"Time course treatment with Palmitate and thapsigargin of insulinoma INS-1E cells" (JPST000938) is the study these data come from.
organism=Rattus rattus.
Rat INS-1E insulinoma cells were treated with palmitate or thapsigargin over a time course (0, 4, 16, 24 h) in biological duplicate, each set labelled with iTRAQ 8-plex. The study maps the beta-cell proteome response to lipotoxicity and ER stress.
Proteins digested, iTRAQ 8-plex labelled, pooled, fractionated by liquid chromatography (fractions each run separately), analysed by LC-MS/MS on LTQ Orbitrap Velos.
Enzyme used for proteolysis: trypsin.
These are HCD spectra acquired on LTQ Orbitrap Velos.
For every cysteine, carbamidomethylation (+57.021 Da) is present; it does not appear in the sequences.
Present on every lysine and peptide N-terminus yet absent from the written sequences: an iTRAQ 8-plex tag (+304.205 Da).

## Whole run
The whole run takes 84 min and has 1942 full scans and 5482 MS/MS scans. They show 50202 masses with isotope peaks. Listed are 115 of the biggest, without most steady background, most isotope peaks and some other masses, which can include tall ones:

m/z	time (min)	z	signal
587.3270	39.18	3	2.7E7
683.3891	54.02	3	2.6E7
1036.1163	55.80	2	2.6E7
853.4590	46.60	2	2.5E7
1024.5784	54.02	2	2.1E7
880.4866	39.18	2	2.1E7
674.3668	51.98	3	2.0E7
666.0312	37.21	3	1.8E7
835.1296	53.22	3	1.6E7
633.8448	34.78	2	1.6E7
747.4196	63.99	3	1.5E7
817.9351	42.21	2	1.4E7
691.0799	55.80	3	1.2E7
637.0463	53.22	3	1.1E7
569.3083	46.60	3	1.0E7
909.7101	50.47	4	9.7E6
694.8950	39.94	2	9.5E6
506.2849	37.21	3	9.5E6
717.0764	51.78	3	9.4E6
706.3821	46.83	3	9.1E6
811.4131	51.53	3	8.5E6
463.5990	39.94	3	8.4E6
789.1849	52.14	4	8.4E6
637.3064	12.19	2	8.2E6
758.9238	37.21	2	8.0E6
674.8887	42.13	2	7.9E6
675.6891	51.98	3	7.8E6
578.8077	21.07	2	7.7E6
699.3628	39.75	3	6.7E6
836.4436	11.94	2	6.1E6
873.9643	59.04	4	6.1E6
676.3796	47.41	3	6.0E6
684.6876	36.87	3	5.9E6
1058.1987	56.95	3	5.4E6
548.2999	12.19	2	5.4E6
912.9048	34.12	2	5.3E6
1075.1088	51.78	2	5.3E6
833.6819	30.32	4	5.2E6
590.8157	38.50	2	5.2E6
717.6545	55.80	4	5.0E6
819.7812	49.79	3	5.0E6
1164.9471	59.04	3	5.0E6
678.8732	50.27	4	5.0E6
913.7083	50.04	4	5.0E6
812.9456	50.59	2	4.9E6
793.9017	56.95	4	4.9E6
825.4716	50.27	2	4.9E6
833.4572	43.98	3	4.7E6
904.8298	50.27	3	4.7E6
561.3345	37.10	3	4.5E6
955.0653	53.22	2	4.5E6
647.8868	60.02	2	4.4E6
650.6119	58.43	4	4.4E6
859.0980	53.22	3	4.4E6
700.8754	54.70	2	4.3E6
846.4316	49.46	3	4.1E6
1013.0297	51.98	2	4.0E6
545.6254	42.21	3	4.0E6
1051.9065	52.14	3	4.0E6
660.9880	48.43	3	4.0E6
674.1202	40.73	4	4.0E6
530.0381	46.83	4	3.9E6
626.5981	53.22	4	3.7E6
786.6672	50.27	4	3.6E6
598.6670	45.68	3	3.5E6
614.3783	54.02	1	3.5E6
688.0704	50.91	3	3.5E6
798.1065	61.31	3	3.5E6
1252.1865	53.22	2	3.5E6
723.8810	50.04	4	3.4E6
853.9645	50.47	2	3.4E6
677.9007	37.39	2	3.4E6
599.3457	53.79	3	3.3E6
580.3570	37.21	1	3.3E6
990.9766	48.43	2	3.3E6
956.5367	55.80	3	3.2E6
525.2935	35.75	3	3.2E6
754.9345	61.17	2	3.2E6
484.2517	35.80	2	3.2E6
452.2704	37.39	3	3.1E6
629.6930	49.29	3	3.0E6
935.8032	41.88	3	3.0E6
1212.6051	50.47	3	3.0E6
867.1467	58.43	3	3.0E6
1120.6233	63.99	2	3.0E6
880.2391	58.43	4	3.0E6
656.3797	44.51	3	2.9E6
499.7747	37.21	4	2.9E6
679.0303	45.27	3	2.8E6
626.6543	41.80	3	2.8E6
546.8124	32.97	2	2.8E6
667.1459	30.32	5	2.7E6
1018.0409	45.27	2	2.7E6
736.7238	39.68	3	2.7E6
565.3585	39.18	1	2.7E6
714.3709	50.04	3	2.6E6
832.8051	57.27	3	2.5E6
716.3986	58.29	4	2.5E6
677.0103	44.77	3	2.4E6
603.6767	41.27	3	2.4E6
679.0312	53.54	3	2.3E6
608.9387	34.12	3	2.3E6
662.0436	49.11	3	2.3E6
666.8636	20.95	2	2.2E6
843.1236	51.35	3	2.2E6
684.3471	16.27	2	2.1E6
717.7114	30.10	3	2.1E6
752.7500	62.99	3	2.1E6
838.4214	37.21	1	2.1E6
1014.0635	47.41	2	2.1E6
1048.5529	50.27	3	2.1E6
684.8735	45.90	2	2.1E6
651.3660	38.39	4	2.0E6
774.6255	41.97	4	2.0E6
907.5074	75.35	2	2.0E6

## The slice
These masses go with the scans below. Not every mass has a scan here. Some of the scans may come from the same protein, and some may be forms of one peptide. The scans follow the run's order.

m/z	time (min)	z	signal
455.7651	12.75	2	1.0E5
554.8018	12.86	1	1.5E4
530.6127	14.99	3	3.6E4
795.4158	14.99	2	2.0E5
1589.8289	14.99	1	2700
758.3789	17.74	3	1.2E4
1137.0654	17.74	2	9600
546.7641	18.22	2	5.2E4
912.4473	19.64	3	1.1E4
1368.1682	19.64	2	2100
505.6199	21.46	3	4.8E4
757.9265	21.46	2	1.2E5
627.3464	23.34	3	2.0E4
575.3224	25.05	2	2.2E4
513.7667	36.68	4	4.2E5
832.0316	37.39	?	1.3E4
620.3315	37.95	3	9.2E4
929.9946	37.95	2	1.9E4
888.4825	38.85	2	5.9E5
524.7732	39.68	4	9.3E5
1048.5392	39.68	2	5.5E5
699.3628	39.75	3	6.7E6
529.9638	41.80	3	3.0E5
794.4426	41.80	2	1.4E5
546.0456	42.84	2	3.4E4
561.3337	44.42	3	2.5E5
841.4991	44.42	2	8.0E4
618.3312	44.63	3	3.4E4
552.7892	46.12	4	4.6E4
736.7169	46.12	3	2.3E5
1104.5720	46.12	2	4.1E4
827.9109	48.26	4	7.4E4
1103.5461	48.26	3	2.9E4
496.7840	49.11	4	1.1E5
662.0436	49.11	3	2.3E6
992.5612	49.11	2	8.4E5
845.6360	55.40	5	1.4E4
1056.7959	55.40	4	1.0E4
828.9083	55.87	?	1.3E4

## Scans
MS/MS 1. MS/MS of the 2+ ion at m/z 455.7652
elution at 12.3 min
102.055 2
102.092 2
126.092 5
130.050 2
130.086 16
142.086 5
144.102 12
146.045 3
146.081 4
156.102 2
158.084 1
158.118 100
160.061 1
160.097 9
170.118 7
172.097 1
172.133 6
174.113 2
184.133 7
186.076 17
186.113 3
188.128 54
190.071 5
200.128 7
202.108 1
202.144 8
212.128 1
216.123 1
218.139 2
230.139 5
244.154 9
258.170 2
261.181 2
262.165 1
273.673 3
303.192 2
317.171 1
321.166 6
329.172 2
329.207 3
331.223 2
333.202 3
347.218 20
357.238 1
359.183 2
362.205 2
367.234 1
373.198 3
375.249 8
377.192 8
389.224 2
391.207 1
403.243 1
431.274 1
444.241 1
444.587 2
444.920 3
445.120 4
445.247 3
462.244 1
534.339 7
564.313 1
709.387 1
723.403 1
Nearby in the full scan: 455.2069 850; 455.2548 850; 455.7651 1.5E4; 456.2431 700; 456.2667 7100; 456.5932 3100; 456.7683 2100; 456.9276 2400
Ranked matches: no confident match

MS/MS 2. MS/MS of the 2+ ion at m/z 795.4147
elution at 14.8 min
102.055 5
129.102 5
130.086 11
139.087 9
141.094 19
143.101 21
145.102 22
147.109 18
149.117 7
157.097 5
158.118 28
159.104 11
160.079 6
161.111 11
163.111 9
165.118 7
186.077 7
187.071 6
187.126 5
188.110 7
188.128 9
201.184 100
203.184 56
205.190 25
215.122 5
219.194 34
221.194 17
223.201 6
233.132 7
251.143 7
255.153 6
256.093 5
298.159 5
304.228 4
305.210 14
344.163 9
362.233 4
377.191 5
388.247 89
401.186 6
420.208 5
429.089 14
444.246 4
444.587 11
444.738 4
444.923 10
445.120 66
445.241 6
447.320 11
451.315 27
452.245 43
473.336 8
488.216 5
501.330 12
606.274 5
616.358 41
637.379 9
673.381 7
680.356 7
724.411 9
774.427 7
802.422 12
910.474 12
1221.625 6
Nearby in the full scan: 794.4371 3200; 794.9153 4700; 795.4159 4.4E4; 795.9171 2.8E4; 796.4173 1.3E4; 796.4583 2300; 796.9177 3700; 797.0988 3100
Ranked matches:
1. M(+15.99)IDGESGEK (strong, 90%)
Ions assigned:
Imm-E	102.055
tag ion	305.210
y1	451.315
b1	452.245
b2-CH4SO	501.330
b3-CH4SO	616.358
y3	637.379
b4-CH4SO	673.381
b3	680.356
y4	724.411
b5-CH4SO	802.422
y6	910.474

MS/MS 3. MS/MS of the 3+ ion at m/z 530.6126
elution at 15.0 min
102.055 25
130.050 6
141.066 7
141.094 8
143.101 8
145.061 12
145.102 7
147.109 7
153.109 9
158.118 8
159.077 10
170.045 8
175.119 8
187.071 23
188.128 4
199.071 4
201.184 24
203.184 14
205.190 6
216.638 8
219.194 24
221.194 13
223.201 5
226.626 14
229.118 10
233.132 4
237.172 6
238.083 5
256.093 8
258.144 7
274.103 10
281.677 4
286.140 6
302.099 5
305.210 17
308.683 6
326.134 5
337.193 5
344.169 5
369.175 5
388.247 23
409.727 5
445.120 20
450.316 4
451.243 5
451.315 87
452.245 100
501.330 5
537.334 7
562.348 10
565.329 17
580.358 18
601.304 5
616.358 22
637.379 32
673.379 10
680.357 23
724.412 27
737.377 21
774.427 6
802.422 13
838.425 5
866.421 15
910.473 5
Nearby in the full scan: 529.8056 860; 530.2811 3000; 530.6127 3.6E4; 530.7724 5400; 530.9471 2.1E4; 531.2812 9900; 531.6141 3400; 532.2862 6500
The same neutral mass as scan 2, at another charge and at about the same time. Shared peaks include that scan's b1, b3, y1, y3, y4 and y6.
Ranked matches:
1. M(+15.99)IDGESGEK (very strong, 99%)
Ions assigned:
Imm-E	102.055
int SG	145.061
int GE-CO	159.077
int GE	187.071
int ID	229.118
int GES-H2O	256.093
int GES	274.103
y2-H2O++	281.677
int IDG	286.140
int DGE	302.099
tag ion	305.210
y1	451.315
b1	452.245
b2-CH4SO	501.330
a2	537.334
y2-H2O	562.348
b2	565.329
y2	580.358
b3-CH4SO	616.358
y3	637.379
b4-CH4SO	673.379
b3	680.357
y4	724.412
b4	737.377
b5-CH4SO	802.422
a5	838.425
b5	866.421
y6	910.473

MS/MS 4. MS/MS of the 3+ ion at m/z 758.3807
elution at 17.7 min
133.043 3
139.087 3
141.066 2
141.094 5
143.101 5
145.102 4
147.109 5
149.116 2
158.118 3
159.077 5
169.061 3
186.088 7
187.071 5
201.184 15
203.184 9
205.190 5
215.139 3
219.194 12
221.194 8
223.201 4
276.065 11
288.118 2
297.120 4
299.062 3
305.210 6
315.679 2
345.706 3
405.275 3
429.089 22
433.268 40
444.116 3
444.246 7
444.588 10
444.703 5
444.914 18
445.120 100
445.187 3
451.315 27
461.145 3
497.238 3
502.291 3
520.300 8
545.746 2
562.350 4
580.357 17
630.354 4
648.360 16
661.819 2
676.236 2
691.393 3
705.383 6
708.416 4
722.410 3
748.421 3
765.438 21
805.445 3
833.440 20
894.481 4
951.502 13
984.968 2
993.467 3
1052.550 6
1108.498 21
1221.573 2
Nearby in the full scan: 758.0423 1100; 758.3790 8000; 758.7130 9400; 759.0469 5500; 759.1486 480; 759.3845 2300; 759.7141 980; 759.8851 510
Ranked matches:
1. QSQGQCDLTGEGQEK (very strong, 99%)
Ions assigned:
Imm-C(cam)	133.043
int TG-H2O	141.066
int TG	159.077
int GE-H2O	169.061
int QG	186.088
int GE	187.071
int LT	215.139
int CD	276.065
int TGE	288.118
tag ion	305.210
y3-H2O++	345.706
a1	405.275
b1	433.268
y1	451.315
int GQCD	461.145
b2-H2O	502.291
b2	520.300
y2-H2O	562.350
y2	580.357
b3-H2O	630.354
b3	648.360
y3-NH3	691.393
b4	705.383
y3	708.416
y4-NH3	748.421
y4	765.438
a5	805.445
b5	833.440
y5	894.481
y6	951.502
b6	993.467
y7	1052.550
b7	1108.498
b8	1221.573

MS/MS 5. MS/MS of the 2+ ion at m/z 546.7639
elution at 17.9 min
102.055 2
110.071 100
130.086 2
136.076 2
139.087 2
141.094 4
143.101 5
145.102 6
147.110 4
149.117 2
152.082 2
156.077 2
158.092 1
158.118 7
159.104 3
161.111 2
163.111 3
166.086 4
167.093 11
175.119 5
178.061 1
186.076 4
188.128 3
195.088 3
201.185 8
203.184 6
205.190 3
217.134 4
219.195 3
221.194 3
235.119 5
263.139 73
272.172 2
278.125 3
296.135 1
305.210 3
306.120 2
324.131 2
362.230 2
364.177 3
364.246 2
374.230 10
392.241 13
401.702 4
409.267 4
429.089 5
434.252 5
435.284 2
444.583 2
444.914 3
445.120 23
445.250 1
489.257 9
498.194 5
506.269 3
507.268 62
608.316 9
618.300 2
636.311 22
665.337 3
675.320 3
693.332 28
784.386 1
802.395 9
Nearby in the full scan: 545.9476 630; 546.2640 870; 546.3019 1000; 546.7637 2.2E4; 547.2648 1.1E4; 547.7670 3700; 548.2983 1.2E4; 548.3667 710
Ranked matches: none found

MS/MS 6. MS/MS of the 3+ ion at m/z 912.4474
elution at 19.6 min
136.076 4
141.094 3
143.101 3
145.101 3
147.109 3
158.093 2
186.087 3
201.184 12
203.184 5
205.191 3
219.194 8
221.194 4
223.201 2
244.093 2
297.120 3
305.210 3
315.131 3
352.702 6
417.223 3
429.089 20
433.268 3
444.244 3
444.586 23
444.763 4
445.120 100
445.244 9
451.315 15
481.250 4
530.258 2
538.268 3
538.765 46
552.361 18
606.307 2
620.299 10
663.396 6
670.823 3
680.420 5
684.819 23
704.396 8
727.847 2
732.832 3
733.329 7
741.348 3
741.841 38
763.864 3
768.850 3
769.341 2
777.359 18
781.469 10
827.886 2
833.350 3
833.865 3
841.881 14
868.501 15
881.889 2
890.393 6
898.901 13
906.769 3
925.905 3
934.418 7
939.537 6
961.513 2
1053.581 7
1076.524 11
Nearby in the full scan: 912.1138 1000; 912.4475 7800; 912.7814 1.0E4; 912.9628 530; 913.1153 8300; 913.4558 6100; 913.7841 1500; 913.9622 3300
Ranked matches:
1. QRDEQDYENAENASTQTK (very strong, 99%)
Ions assigned:
Imm-Y	136.076
int NA-CO	158.093
int NA	186.087
int QD	244.093
int ENA-H2O	297.120
tag ion	305.210
int ENA	315.131
b3++	352.702
b4++	417.223
b1	433.268
y1	451.315
b5++	481.250
b6++	538.765
y2	552.361
b7++	620.299
y3-NH3	663.396
y3	680.420
b8++	684.819
b3	704.396
b9-H2O++	732.832
b9-NH3++	733.329
b9++	741.841
b10-NH3++	768.850
b10-NH3++ 13C	769.341
b10++	777.359
y4	781.469
b11++	841.881
y5	868.501
b12-NH3++	890.393
b12++	898.901
p-NH3+++	906.769
b13-NH3++	925.905
b13++	934.418
y6	939.537
y7	1053.581
b6	1076.524

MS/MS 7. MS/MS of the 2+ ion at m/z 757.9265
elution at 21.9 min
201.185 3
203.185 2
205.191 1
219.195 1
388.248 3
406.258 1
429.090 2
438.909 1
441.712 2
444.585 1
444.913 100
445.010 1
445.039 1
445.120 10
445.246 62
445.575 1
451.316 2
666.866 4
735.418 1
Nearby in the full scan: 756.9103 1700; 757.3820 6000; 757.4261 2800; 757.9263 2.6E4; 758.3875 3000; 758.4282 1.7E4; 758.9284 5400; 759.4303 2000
Ranked matches:
1. TLTDEEAK (strong, 90%)
Ions assigned:
b1	406.258
y1	451.316
b4	735.418

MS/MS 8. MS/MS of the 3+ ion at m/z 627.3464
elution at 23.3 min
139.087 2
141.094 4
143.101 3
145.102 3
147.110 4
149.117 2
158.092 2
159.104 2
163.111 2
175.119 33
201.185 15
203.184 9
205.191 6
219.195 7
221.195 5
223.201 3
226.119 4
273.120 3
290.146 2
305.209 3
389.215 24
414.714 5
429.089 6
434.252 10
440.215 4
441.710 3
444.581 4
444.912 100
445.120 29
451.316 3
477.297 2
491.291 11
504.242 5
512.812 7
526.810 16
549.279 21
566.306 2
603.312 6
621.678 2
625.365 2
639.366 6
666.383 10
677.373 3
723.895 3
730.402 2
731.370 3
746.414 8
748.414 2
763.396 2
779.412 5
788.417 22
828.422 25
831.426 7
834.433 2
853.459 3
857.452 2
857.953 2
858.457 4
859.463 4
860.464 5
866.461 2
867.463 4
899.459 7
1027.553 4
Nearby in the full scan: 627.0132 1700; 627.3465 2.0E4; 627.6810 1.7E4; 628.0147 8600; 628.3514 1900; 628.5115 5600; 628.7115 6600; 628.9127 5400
Ranked matches:
1. EDKAPQVDVDR (very strong, 99%)
Ions assigned:
y1-NH3	158.092
y1	175.119
int PQ	226.119
y2-NH3	273.120
y2	290.146
tag ion	305.209
y3	389.215
y7++	414.714
b1	434.252
int PQVD	440.215
b3++	491.291
y4	504.242
b4++	526.810
b2	549.279
y5	603.312
p-NH3+++	621.678
b6++	639.366
y9++	666.383
y10++	723.895
y6	731.370
b8++	746.414
y7	828.422
b10++	853.459
y8	899.459

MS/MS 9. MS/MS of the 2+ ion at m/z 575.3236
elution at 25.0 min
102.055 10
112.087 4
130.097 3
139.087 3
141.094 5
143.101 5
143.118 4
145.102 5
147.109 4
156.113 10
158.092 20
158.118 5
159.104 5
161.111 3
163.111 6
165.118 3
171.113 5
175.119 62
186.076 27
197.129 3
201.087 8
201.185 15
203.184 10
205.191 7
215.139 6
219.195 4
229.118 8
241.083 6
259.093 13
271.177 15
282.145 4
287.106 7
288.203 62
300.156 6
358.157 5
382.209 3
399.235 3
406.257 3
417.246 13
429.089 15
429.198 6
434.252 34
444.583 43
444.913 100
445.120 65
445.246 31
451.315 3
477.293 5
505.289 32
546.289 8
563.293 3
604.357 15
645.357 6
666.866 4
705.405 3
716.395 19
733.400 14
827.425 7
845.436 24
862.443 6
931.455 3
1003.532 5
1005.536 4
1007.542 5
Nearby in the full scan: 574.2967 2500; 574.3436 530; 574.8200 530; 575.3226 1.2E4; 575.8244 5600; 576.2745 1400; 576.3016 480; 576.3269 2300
Ranked matches:
1. EAVEEIR (very strong, 99%)
Ions assigned:
Imm-E	102.055
Imm-R-NH3	112.087
y1-NH3	158.092
y1	175.119
y2-NH3	271.177
int AVE-H2O	282.145
y2	288.203
int AVE	300.156
int VEE	358.157
y3-H2O	399.235
a1	406.257
y3	417.246
int AVEE	429.198
b1	434.252
a2	477.293
b2	505.289
y4	546.289
b3	604.357
y5	645.357
a4	705.405
y6	716.395
b4	733.400
b5	862.443

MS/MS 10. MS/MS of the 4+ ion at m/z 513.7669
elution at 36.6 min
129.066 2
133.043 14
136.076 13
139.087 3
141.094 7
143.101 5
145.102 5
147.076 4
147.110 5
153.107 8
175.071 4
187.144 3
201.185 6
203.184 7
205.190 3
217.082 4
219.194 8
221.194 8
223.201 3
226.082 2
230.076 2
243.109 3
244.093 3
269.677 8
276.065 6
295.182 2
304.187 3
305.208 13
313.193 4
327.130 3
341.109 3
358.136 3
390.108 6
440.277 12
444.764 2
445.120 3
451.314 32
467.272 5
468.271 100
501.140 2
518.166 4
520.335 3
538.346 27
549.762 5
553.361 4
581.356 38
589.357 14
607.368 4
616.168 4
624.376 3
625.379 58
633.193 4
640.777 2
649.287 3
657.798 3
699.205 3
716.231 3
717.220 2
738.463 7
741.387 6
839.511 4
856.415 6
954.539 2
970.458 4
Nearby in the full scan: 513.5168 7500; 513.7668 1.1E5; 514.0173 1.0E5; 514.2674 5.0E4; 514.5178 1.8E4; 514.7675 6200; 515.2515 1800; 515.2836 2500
Ranked matches:
1. YICDNQDTISSK (very strong, 99%)
Ions assigned:
Imm-C(cam)	133.043
Imm-Y	136.076
int SS-CO	147.076
int SS	175.071
int DT	217.082
int DN	230.076
int NQ	243.109
int QD	244.093
y2++	269.677
int CD	276.065
y3-H2O++	304.187
tag ion	305.208
y3++	313.193
int DNQ	358.136
int CDN	390.108
a1	440.277
y1	451.314
b1	468.271
int CDNQ	518.166
y2-H2O	520.335
y2	538.346
a2	553.361
b2	581.356
y3-H2O	607.368
y3	625.379
y4	738.463
b3	741.387
y5	839.511
b4	856.415
y6	954.539
b5	970.458

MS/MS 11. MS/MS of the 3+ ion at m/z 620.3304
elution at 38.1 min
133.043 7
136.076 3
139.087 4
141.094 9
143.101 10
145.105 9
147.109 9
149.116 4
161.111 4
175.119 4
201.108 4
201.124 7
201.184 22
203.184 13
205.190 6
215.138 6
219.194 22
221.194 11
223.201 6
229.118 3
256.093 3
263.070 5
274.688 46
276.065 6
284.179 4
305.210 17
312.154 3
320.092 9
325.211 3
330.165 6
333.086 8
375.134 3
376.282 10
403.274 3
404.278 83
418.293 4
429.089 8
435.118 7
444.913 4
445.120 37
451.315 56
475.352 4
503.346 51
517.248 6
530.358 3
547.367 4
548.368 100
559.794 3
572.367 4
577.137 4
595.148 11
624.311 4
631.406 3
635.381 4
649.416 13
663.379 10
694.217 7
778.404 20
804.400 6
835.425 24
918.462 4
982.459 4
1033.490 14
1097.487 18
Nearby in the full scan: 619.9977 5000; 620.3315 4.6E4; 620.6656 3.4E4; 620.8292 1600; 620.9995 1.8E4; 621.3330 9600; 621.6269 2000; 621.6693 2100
Ranked matches:
1. VVCDGM(+15.99)DLTPK (very strong, 99%)
Ions assigned:
Imm-C(cam)	133.043
int DL-CO	201.124
int LT	215.138
int DL	229.118
int M(+15.99)D	263.070
y2++	274.688
int CD	276.065
tag ion	305.210
int DLT-H2O	312.154
int DGM(+15.99)	320.092
y3++	325.211
int DLT	330.165
int CDG	333.086
int VCD	375.134
a1	376.282
b1	404.278
int DGM(+15.99)D	435.118
y1	451.315
a2	475.352
b2	503.346
y2-H2O	530.358
y2	548.368
y3-H2O	631.406
a3	635.381
y3	649.416
b3	663.379
b4	778.404
b5	835.425
b6-CH4SO	918.462
b6	982.459
b7-CH4SO	1033.490
b7	1097.487

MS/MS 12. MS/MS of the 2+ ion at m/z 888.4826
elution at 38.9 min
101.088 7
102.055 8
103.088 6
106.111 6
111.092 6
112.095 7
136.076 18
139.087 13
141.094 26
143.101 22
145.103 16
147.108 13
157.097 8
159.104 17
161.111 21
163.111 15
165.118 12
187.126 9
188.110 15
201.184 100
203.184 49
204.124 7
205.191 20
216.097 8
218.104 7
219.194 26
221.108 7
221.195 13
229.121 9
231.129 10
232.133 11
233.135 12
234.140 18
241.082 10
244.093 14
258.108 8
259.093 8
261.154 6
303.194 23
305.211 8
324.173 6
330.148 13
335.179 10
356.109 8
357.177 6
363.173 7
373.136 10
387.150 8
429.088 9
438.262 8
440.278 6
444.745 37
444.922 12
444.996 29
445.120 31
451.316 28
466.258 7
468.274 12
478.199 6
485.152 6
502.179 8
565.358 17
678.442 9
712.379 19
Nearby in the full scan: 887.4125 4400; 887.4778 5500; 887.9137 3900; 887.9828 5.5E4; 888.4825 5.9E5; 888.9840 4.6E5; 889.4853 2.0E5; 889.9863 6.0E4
Ranked matches: unknown

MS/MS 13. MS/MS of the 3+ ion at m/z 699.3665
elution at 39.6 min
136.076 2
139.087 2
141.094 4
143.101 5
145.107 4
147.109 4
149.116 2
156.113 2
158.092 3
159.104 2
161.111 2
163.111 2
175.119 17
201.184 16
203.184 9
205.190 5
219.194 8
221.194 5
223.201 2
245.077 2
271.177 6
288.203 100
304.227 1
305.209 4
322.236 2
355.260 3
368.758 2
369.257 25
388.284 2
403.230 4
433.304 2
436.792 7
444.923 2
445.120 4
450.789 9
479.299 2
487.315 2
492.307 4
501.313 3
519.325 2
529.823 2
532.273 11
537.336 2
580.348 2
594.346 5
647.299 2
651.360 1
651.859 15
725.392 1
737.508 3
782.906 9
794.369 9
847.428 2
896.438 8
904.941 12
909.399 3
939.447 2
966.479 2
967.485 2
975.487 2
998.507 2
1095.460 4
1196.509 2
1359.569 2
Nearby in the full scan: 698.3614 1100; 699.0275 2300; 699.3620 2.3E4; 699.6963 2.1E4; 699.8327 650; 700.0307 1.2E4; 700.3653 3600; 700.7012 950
Ranked matches:
1. KYTGEDFDEDLR (strong, 90%)
Ions assigned:
Imm-Y	136.076
y1-NH3	158.092
y1	175.119
int ED	245.077
y2-NH3	271.177
y2	288.203
tag ion	305.209
b1++	369.257
y3	403.230
b2++	450.789
b3-H2O++	492.307
b3++	501.313
b4++	529.823
y4	532.273
b5++	594.346
y5	647.299
b6++	651.859
b7++	725.392
b1	737.508
b8++	782.906
y6	794.369
b9++	847.428
b10-NH3++	896.438
b10++	904.941
y7	909.399
y9	1095.460
y10	1196.509
y11	1359.569

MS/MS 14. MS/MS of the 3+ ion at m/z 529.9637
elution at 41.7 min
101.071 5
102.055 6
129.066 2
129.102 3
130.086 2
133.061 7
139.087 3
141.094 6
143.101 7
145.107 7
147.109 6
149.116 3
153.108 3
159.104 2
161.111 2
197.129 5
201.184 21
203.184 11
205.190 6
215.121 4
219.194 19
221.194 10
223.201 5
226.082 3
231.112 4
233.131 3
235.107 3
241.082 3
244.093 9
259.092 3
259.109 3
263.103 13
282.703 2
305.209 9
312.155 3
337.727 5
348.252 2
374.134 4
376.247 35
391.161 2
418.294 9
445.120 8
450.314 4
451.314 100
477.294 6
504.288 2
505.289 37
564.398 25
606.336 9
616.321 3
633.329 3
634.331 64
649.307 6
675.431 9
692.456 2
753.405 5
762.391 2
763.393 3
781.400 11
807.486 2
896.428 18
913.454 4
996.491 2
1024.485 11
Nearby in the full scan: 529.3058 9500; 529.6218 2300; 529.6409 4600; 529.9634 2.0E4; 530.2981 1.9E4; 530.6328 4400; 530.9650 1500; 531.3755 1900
Ranked matches:
1. AEEFDQIK (very strong, 99%)
Ions assigned:
Imm-Q	101.071
Imm-E	102.055
int FD-CO	235.107
int EE-H2O	241.082
int DQ	244.093
int EE	259.092
int FD	263.103
y2++	282.703
tag ion	305.209
a1	348.252
b1	376.247
int FDQ	391.161
y1	451.314
a2	477.294
b2	505.289
y2	564.398
a3	606.336
b3-H2O	616.321
b3	634.331
y3-NH3	675.431
y3	692.456
a4	753.405
b4-H2O	763.393
b4	781.400
y4	807.486
b5	896.428
a6	996.491
b6	1024.485

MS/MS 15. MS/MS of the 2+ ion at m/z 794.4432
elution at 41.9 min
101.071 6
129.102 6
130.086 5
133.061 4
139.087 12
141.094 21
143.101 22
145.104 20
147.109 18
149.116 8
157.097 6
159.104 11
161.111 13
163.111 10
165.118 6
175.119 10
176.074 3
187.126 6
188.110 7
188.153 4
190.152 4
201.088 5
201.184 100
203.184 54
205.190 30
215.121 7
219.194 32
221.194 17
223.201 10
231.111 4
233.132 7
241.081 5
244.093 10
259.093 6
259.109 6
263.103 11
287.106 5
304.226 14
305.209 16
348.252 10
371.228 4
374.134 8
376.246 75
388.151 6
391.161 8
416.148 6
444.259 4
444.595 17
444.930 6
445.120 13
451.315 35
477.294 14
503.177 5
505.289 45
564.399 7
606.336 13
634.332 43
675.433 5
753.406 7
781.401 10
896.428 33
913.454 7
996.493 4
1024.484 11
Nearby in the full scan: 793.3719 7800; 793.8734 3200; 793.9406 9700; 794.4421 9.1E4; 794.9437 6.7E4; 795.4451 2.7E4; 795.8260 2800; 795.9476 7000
Same neutral mass as scan 14, in a different charge state and at about the same time. Shared peaks include scan 14's b1, b2, b3, b4, b5, b6, y1 and y2.
Ranked matches:
1. AEEFDQIK (very strong, 99%)
Ions assigned:
Imm-Q	101.071
tag ion	305.209
a1	348.252
b1	376.246
int FDQ	391.161
y1	451.315
a2	477.294
b2	505.289
y2	564.399
a3	606.336
b3	634.332
y3-NH3	675.433
a4	753.406
b4	781.401
b5	896.428
a6	996.493
b6	1024.484

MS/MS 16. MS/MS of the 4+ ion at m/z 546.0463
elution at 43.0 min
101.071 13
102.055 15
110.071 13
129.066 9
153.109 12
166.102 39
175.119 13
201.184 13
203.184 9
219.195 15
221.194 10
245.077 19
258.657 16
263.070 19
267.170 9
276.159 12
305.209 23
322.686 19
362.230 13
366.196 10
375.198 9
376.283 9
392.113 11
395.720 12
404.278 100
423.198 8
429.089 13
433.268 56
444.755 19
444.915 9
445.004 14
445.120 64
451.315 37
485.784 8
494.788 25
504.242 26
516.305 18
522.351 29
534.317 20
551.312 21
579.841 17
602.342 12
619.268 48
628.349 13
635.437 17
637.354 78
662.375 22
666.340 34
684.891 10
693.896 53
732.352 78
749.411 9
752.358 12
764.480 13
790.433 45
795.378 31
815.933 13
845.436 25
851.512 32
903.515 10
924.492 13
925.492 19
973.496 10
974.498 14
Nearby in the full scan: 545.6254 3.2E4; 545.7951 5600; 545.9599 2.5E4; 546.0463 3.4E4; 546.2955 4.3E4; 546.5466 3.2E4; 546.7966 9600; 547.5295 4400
Ranked matches:
1. VM(+15.99)DELN(+0.98)GLHSELAK (strong, 90%)
Ions assigned:
Imm-E	102.055
Imm-H	110.071
tag ion	305.209
a1	376.283
int M(+15.99)DE	392.113
b1	404.278
int N(+0.98)GLH	423.198
y1	451.315
y6-H2O++	485.784
y6++	494.788
y2	522.351
b2	551.312
y8++	579.841
b3-CH4SO	602.342
y9-H2O++	628.349
y3	635.437
y9++	637.354
b3	666.340
y10-H2O++	684.891
y10++	693.896
y11-H2O++	749.411
y4	764.480
b4	795.378
y12++	815.933
y5	851.512

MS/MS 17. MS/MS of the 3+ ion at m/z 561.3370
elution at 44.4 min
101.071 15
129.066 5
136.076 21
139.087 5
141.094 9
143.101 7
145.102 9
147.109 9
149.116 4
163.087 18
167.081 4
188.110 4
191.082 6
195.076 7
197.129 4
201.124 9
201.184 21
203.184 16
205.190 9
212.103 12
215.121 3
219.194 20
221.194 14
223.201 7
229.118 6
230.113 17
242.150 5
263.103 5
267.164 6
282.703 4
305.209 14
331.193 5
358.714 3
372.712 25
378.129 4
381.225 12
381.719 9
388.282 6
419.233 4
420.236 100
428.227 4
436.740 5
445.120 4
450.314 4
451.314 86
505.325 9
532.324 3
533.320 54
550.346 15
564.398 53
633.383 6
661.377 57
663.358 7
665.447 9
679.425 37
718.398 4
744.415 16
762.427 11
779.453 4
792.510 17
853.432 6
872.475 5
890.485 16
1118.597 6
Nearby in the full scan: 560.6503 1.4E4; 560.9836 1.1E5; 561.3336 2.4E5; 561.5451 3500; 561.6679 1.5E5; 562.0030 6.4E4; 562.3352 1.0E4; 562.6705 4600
Ranked matches:
1. DLQTQLDLK (very strong, 99%)
Ions assigned:
Imm-Q	101.071
int LD-CO	201.124
int QT-H2O	212.103
int LD	229.118
int QT	230.113
int LQ	242.150
y2++	282.703
tag ion	305.209
b1	420.236
y1	451.314
a2	505.325
b2	533.320
y2	564.398
a3	633.383
b3	661.377
y3	679.425
b4-H2O	744.415
b4	762.427
y4	792.510
b5-H2O	872.475
b5	890.485
b7	1118.597

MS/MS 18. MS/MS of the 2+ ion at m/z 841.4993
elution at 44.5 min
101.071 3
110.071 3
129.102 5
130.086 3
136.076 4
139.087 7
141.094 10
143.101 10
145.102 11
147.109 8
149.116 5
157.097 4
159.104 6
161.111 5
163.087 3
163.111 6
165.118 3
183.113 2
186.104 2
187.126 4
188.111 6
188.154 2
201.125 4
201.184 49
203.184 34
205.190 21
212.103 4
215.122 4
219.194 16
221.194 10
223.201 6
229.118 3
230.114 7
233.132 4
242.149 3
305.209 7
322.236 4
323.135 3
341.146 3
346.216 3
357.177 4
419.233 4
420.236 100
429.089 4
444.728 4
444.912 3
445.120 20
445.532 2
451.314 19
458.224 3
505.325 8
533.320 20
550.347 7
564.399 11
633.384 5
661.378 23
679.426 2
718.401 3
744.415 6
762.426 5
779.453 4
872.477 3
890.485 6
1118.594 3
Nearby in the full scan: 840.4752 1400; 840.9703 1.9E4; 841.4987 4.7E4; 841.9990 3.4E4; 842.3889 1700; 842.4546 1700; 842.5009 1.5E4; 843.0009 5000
Same neutral mass as scan 17, at another charge and at about the same time. Shared peaks include that scan's b2, b3, b4, b5, b7, y1, y2 and y3.
Ranked matches:
1. DLQTQLDLK (very strong, 99%)
Ions assigned:
Imm-Q	101.071
tag ion	305.209
int QLD	357.177
b1	420.236
y1	451.314
int TQLD	458.224
a2	505.325
b2	533.320
y2	564.399
a3	633.384
b3	661.378
y3	679.426
b4-H2O	744.415
b4	762.426
b5-H2O	872.477
b5	890.485
b7	1118.594

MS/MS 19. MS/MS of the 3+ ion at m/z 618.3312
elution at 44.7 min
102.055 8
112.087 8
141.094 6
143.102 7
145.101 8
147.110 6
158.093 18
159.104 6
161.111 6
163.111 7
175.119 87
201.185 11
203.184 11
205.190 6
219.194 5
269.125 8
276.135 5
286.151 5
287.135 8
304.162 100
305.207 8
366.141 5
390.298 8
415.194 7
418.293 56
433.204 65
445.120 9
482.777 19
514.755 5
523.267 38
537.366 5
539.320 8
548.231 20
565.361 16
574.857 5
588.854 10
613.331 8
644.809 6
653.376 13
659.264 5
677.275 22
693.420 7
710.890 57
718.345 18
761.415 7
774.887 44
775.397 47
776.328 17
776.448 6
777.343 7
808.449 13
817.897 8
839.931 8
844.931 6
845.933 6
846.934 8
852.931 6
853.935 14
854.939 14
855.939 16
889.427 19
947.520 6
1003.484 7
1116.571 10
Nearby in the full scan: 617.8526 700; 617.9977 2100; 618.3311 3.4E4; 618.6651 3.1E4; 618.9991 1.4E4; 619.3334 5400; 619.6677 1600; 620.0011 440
Ranked matches:
1. LFQDRLVEDEER (strong, 90%)
Ions assigned:
Imm-E	102.055
Imm-R-NH3	112.087
y1-NH3	158.093
y1	175.119
int FQ	276.135
y2-H2O	286.151
y2-NH3	287.135
y2	304.162
tag ion	305.207
a1	390.298
y3-H2O	415.194
b1	418.293
y3	433.204
b5++	482.777
y8-NH3++	514.755
y8++	523.267
a2	537.366
b6++	539.320
y4	548.231
b2	565.361
b7++	588.854
y10++	644.809
b8++	653.376
y5-H2O	659.264
y5	677.275
b3	693.420
b9++	710.890
y11++	718.345
b10++	775.397
y6	776.328
y6 13C	777.343
b4	808.449
b11++	839.931
y7	889.427
b5-NH3	947.520

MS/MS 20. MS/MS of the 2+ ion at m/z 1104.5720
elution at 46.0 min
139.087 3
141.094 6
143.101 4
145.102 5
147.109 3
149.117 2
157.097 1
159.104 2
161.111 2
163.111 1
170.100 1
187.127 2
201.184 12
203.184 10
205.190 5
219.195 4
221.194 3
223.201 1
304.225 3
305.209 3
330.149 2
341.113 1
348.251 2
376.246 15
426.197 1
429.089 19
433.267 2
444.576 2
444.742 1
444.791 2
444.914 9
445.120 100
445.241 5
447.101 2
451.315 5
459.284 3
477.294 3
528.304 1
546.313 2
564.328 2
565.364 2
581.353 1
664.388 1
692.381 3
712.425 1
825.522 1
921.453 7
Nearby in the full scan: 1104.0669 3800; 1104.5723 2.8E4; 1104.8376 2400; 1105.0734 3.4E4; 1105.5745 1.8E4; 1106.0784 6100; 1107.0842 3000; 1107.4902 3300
Ranked matches:
1. ATSQGGDLM(+15.99)SDLFNK (very strong, 99%)
Ions assigned:
tag ion	305.209
a1	348.251
b1	376.246
y1	451.315
b2-H2O	459.284
b2	477.294
b3-H2O	546.313
b3	564.328
y2	565.364
a4	664.388
b4	692.381
y3	712.425
y4	825.522
b7	921.453

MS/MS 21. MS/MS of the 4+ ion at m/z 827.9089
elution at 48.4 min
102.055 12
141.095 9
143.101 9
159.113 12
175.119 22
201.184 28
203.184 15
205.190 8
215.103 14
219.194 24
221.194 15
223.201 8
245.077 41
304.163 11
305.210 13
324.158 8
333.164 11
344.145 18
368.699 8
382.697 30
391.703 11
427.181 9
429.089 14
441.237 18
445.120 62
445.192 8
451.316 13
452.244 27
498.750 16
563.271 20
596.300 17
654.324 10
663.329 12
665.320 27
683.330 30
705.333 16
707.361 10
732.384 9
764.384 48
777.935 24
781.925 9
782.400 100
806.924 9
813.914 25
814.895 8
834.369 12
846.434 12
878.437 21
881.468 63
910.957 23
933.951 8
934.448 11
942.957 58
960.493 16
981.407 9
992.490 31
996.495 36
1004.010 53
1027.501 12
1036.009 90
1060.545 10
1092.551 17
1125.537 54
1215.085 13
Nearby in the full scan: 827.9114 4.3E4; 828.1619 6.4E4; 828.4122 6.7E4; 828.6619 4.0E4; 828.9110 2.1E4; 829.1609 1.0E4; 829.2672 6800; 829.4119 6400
Ranked matches:
1. M(+15.99)GSSVVDEISVEEVNKM(+15.99)ECQLER (very strong, 99%)
Ions assigned:
Imm-E	102.055
y1	175.119
int VD	215.103
int DE	245.077
y2	304.163
tag ion	305.210
int VDE	344.145
int DEIS	445.192
b1	452.244
b3	596.300
b4-H2O	665.320
b4	683.330
y5	705.333
y8++	707.361
y9-CH4SO++	732.384
y9++	764.384
y10-CH4SO++	781.925
b5	782.400
y10++	813.914
y6	834.369
y11-CH4SO++	846.434
y11++	878.437
b6	881.468
y12-CH4SO++	910.957
y12-H2O++	933.951
y12-NH3++	934.448
y12++	942.957
y13-CH4SO++	960.493
y7	981.407
y13++	992.490
b7	996.495
y14-CH4SO++	1004.010
y14-NH3++	1027.501
y14++	1036.009
y15-CH4SO++	1060.545
y15++	1092.551
b8	1125.537

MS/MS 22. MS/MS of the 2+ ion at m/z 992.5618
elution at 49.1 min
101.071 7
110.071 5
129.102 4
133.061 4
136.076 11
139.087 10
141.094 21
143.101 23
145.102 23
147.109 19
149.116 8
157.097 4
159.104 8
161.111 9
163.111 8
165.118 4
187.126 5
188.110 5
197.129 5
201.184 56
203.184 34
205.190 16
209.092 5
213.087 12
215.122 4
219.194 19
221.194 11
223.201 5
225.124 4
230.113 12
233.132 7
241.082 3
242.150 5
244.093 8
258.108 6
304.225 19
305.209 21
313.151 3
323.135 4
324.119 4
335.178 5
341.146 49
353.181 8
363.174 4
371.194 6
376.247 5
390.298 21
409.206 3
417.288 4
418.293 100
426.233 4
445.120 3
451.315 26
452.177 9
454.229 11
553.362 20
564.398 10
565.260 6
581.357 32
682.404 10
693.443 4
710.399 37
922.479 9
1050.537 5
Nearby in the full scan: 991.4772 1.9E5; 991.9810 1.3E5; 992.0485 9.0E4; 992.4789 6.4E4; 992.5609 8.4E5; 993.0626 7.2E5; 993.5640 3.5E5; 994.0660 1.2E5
Ranked matches:
1. LYEPDQLQELK (very strong, 99%)
Ions assigned:
Imm-Q	101.071
Imm-Y	136.076
tag ion	305.209
int PDQ	341.146
int LQE-H2O	353.181
int LQE	371.194
a1	390.298
b1	418.293
y1	451.315
int PDQL	454.229
a2	553.362
y2	564.398
b2	581.357
a3	682.404
y3	693.443
b3	710.399
b5	922.479
b6	1050.537

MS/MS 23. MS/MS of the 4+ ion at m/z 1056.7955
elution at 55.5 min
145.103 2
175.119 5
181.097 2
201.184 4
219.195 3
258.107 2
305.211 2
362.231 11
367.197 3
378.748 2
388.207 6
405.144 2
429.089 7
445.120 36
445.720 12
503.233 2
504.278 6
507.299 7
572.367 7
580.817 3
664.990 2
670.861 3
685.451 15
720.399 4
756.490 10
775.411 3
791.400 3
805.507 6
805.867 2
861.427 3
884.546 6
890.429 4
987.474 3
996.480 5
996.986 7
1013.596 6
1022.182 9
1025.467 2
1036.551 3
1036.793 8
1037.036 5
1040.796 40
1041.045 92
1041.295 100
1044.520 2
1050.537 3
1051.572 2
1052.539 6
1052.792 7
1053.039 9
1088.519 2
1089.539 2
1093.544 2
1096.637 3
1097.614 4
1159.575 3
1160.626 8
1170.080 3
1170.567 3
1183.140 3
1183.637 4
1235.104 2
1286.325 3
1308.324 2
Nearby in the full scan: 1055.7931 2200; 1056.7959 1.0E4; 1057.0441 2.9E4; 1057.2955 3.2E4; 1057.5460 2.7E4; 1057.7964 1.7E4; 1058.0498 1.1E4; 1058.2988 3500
Ranked matches:
1. GPLLAQEM(+15.99)PTVSVLEYALPQRPPQGPEDDRDLSER (very strong, 99%)
Ions assigned:
y1	175.119
tag ion	305.211
b1	362.231
y6++	388.207
int QEM(+15.99)	405.144
y7++	445.720
y8++	503.233
y4	504.278
b3	572.367
b4	685.451
b5	756.490
y6	775.411
y14++	805.867
b6	884.546
y7	890.429
y17++	996.480
y17++ 13C	996.986
b7	1013.596
y27+++	1022.182
p-CH4SO++++	1040.796
p-CH4SO++++ 13C	1041.045
p-CH4SO++++ 13C2	1041.295
y18-NH3++	1044.520
p-NH3++++	1052.539
p-NH3++++ 13C	1052.792
y18++	1053.039
y19++	1088.519
b8-CH4SO	1096.637
b8	1160.626
y20++	1170.080
y20++ 13C	1170.567

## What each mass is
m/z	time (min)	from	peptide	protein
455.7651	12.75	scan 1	unknown	-
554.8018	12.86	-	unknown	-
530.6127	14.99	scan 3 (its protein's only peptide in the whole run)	M(+15.99)IDGESGEK	Cacna2d1 (rests on one peptide)
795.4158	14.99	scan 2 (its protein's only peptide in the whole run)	M(+15.99)IDGESGEK	Cacna2d1 (rests on one peptide)
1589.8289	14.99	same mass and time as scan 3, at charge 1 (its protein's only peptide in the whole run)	M(+15.99)IDGESGEK	Cacna2d1 (rests on one peptide)
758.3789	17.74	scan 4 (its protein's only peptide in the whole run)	QSQGQCDLTGEGQEK	Efl1 (rests on one peptide)
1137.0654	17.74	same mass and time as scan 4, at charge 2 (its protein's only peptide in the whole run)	QSQGQCDLTGEGQEK	Efl1 (rests on one peptide)
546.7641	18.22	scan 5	unknown	-
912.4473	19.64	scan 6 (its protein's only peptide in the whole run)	QRDEQDYENAENASTQTK	Gkap1 (rests on one peptide)
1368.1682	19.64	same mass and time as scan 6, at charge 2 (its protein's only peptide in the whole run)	QRDEQDYENAENASTQTK	Gkap1 (rests on one peptide)
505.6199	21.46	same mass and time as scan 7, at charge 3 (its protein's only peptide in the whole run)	TLTDEEAK	Fryl (rests on one peptide)
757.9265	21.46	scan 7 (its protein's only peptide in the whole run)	TLTDEEAK	Fryl (rests on one peptide)
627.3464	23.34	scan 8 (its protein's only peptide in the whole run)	EDKAPQVDVDR	Gars1 (rests on one peptide)
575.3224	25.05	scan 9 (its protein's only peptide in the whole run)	EAVEEIR	Atp9a (rests on one peptide)
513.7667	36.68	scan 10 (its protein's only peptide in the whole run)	YICDNQDTISSK	ALB of Bos taurus, a contaminant (rests on one peptide)
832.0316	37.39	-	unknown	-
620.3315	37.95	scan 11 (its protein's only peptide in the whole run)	VVCDGM(+15.99)DLTPK	Dgkz (rests on one peptide)
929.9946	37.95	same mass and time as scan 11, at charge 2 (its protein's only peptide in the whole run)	VVCDGM(+15.99)DLTPK	Dgkz (rests on one peptide)
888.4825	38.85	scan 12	unknown	-
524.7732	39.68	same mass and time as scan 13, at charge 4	KYTGEDFDEDLR	Dync1h1
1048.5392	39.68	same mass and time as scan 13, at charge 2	KYTGEDFDEDLR	Dync1h1
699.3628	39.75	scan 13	KYTGEDFDEDLR	Dync1h1
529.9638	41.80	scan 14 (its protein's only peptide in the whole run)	AEEFDQIK	Ascc3 (rests on one peptide)
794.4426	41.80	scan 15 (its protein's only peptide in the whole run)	AEEFDQIK	Ascc3 (rests on one peptide)
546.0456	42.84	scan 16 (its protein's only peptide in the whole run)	VM(+15.99)DELN(+0.98)GLHSELAK	Appl2 (rests on one peptide)
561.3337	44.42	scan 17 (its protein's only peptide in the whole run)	DLQTQLDLK	Golga4 (rests on one peptide)
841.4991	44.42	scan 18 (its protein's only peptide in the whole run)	DLQTQLDLK	Golga4 (rests on one peptide)
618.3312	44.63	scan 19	LFQDRLVEDEER	Dync1h1
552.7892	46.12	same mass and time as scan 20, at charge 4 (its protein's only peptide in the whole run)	ATSQGGDLM(+15.99)SDLFNK	Washc1 (rests on one peptide)
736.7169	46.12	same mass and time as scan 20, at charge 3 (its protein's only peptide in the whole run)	ATSQGGDLM(+15.99)SDLFNK	Washc1 (rests on one peptide)
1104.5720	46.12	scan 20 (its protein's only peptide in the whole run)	ATSQGGDLM(+15.99)SDLFNK	Washc1 (rests on one peptide)
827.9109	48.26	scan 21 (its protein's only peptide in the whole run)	M(+15.99)GSSVVDEISVEEVNKM(+15.99)ECQLER	Smc4 (rests on one peptide)
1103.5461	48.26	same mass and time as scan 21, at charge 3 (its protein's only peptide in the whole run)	M(+15.99)GSSVVDEISVEEVNKM(+15.99)ECQLER	Smc4 (rests on one peptide)
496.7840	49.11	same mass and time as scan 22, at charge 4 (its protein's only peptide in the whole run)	LYEPDQLQELK	Fam120c (rests on one peptide)
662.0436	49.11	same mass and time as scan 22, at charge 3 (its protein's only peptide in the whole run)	LYEPDQLQELK	Fam120c (rests on one peptide)
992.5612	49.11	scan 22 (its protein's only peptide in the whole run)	LYEPDQLQELK	Fam120c (rests on one peptide)
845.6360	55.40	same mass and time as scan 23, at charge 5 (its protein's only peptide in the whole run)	GPLLAQEM(+15.99)PTVSVLEYALPQRPPQGPEDDRDLSER	Patl1 (rests on one peptide)
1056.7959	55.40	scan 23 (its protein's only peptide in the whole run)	GPLLAQEM(+15.99)PTVSVLEYALPQRPPQGPEDDRDLSER	Patl1 (rests on one peptide)
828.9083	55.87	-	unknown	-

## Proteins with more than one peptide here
- Scans 13 and 19: 2 peptides of Cytoplasmic dynein 1 heavy chain 1 (Dync1h1, P38650, Rattus norvegicus). These scans cover residues 2830-2841 and 2964-2975 of its 4644 residues.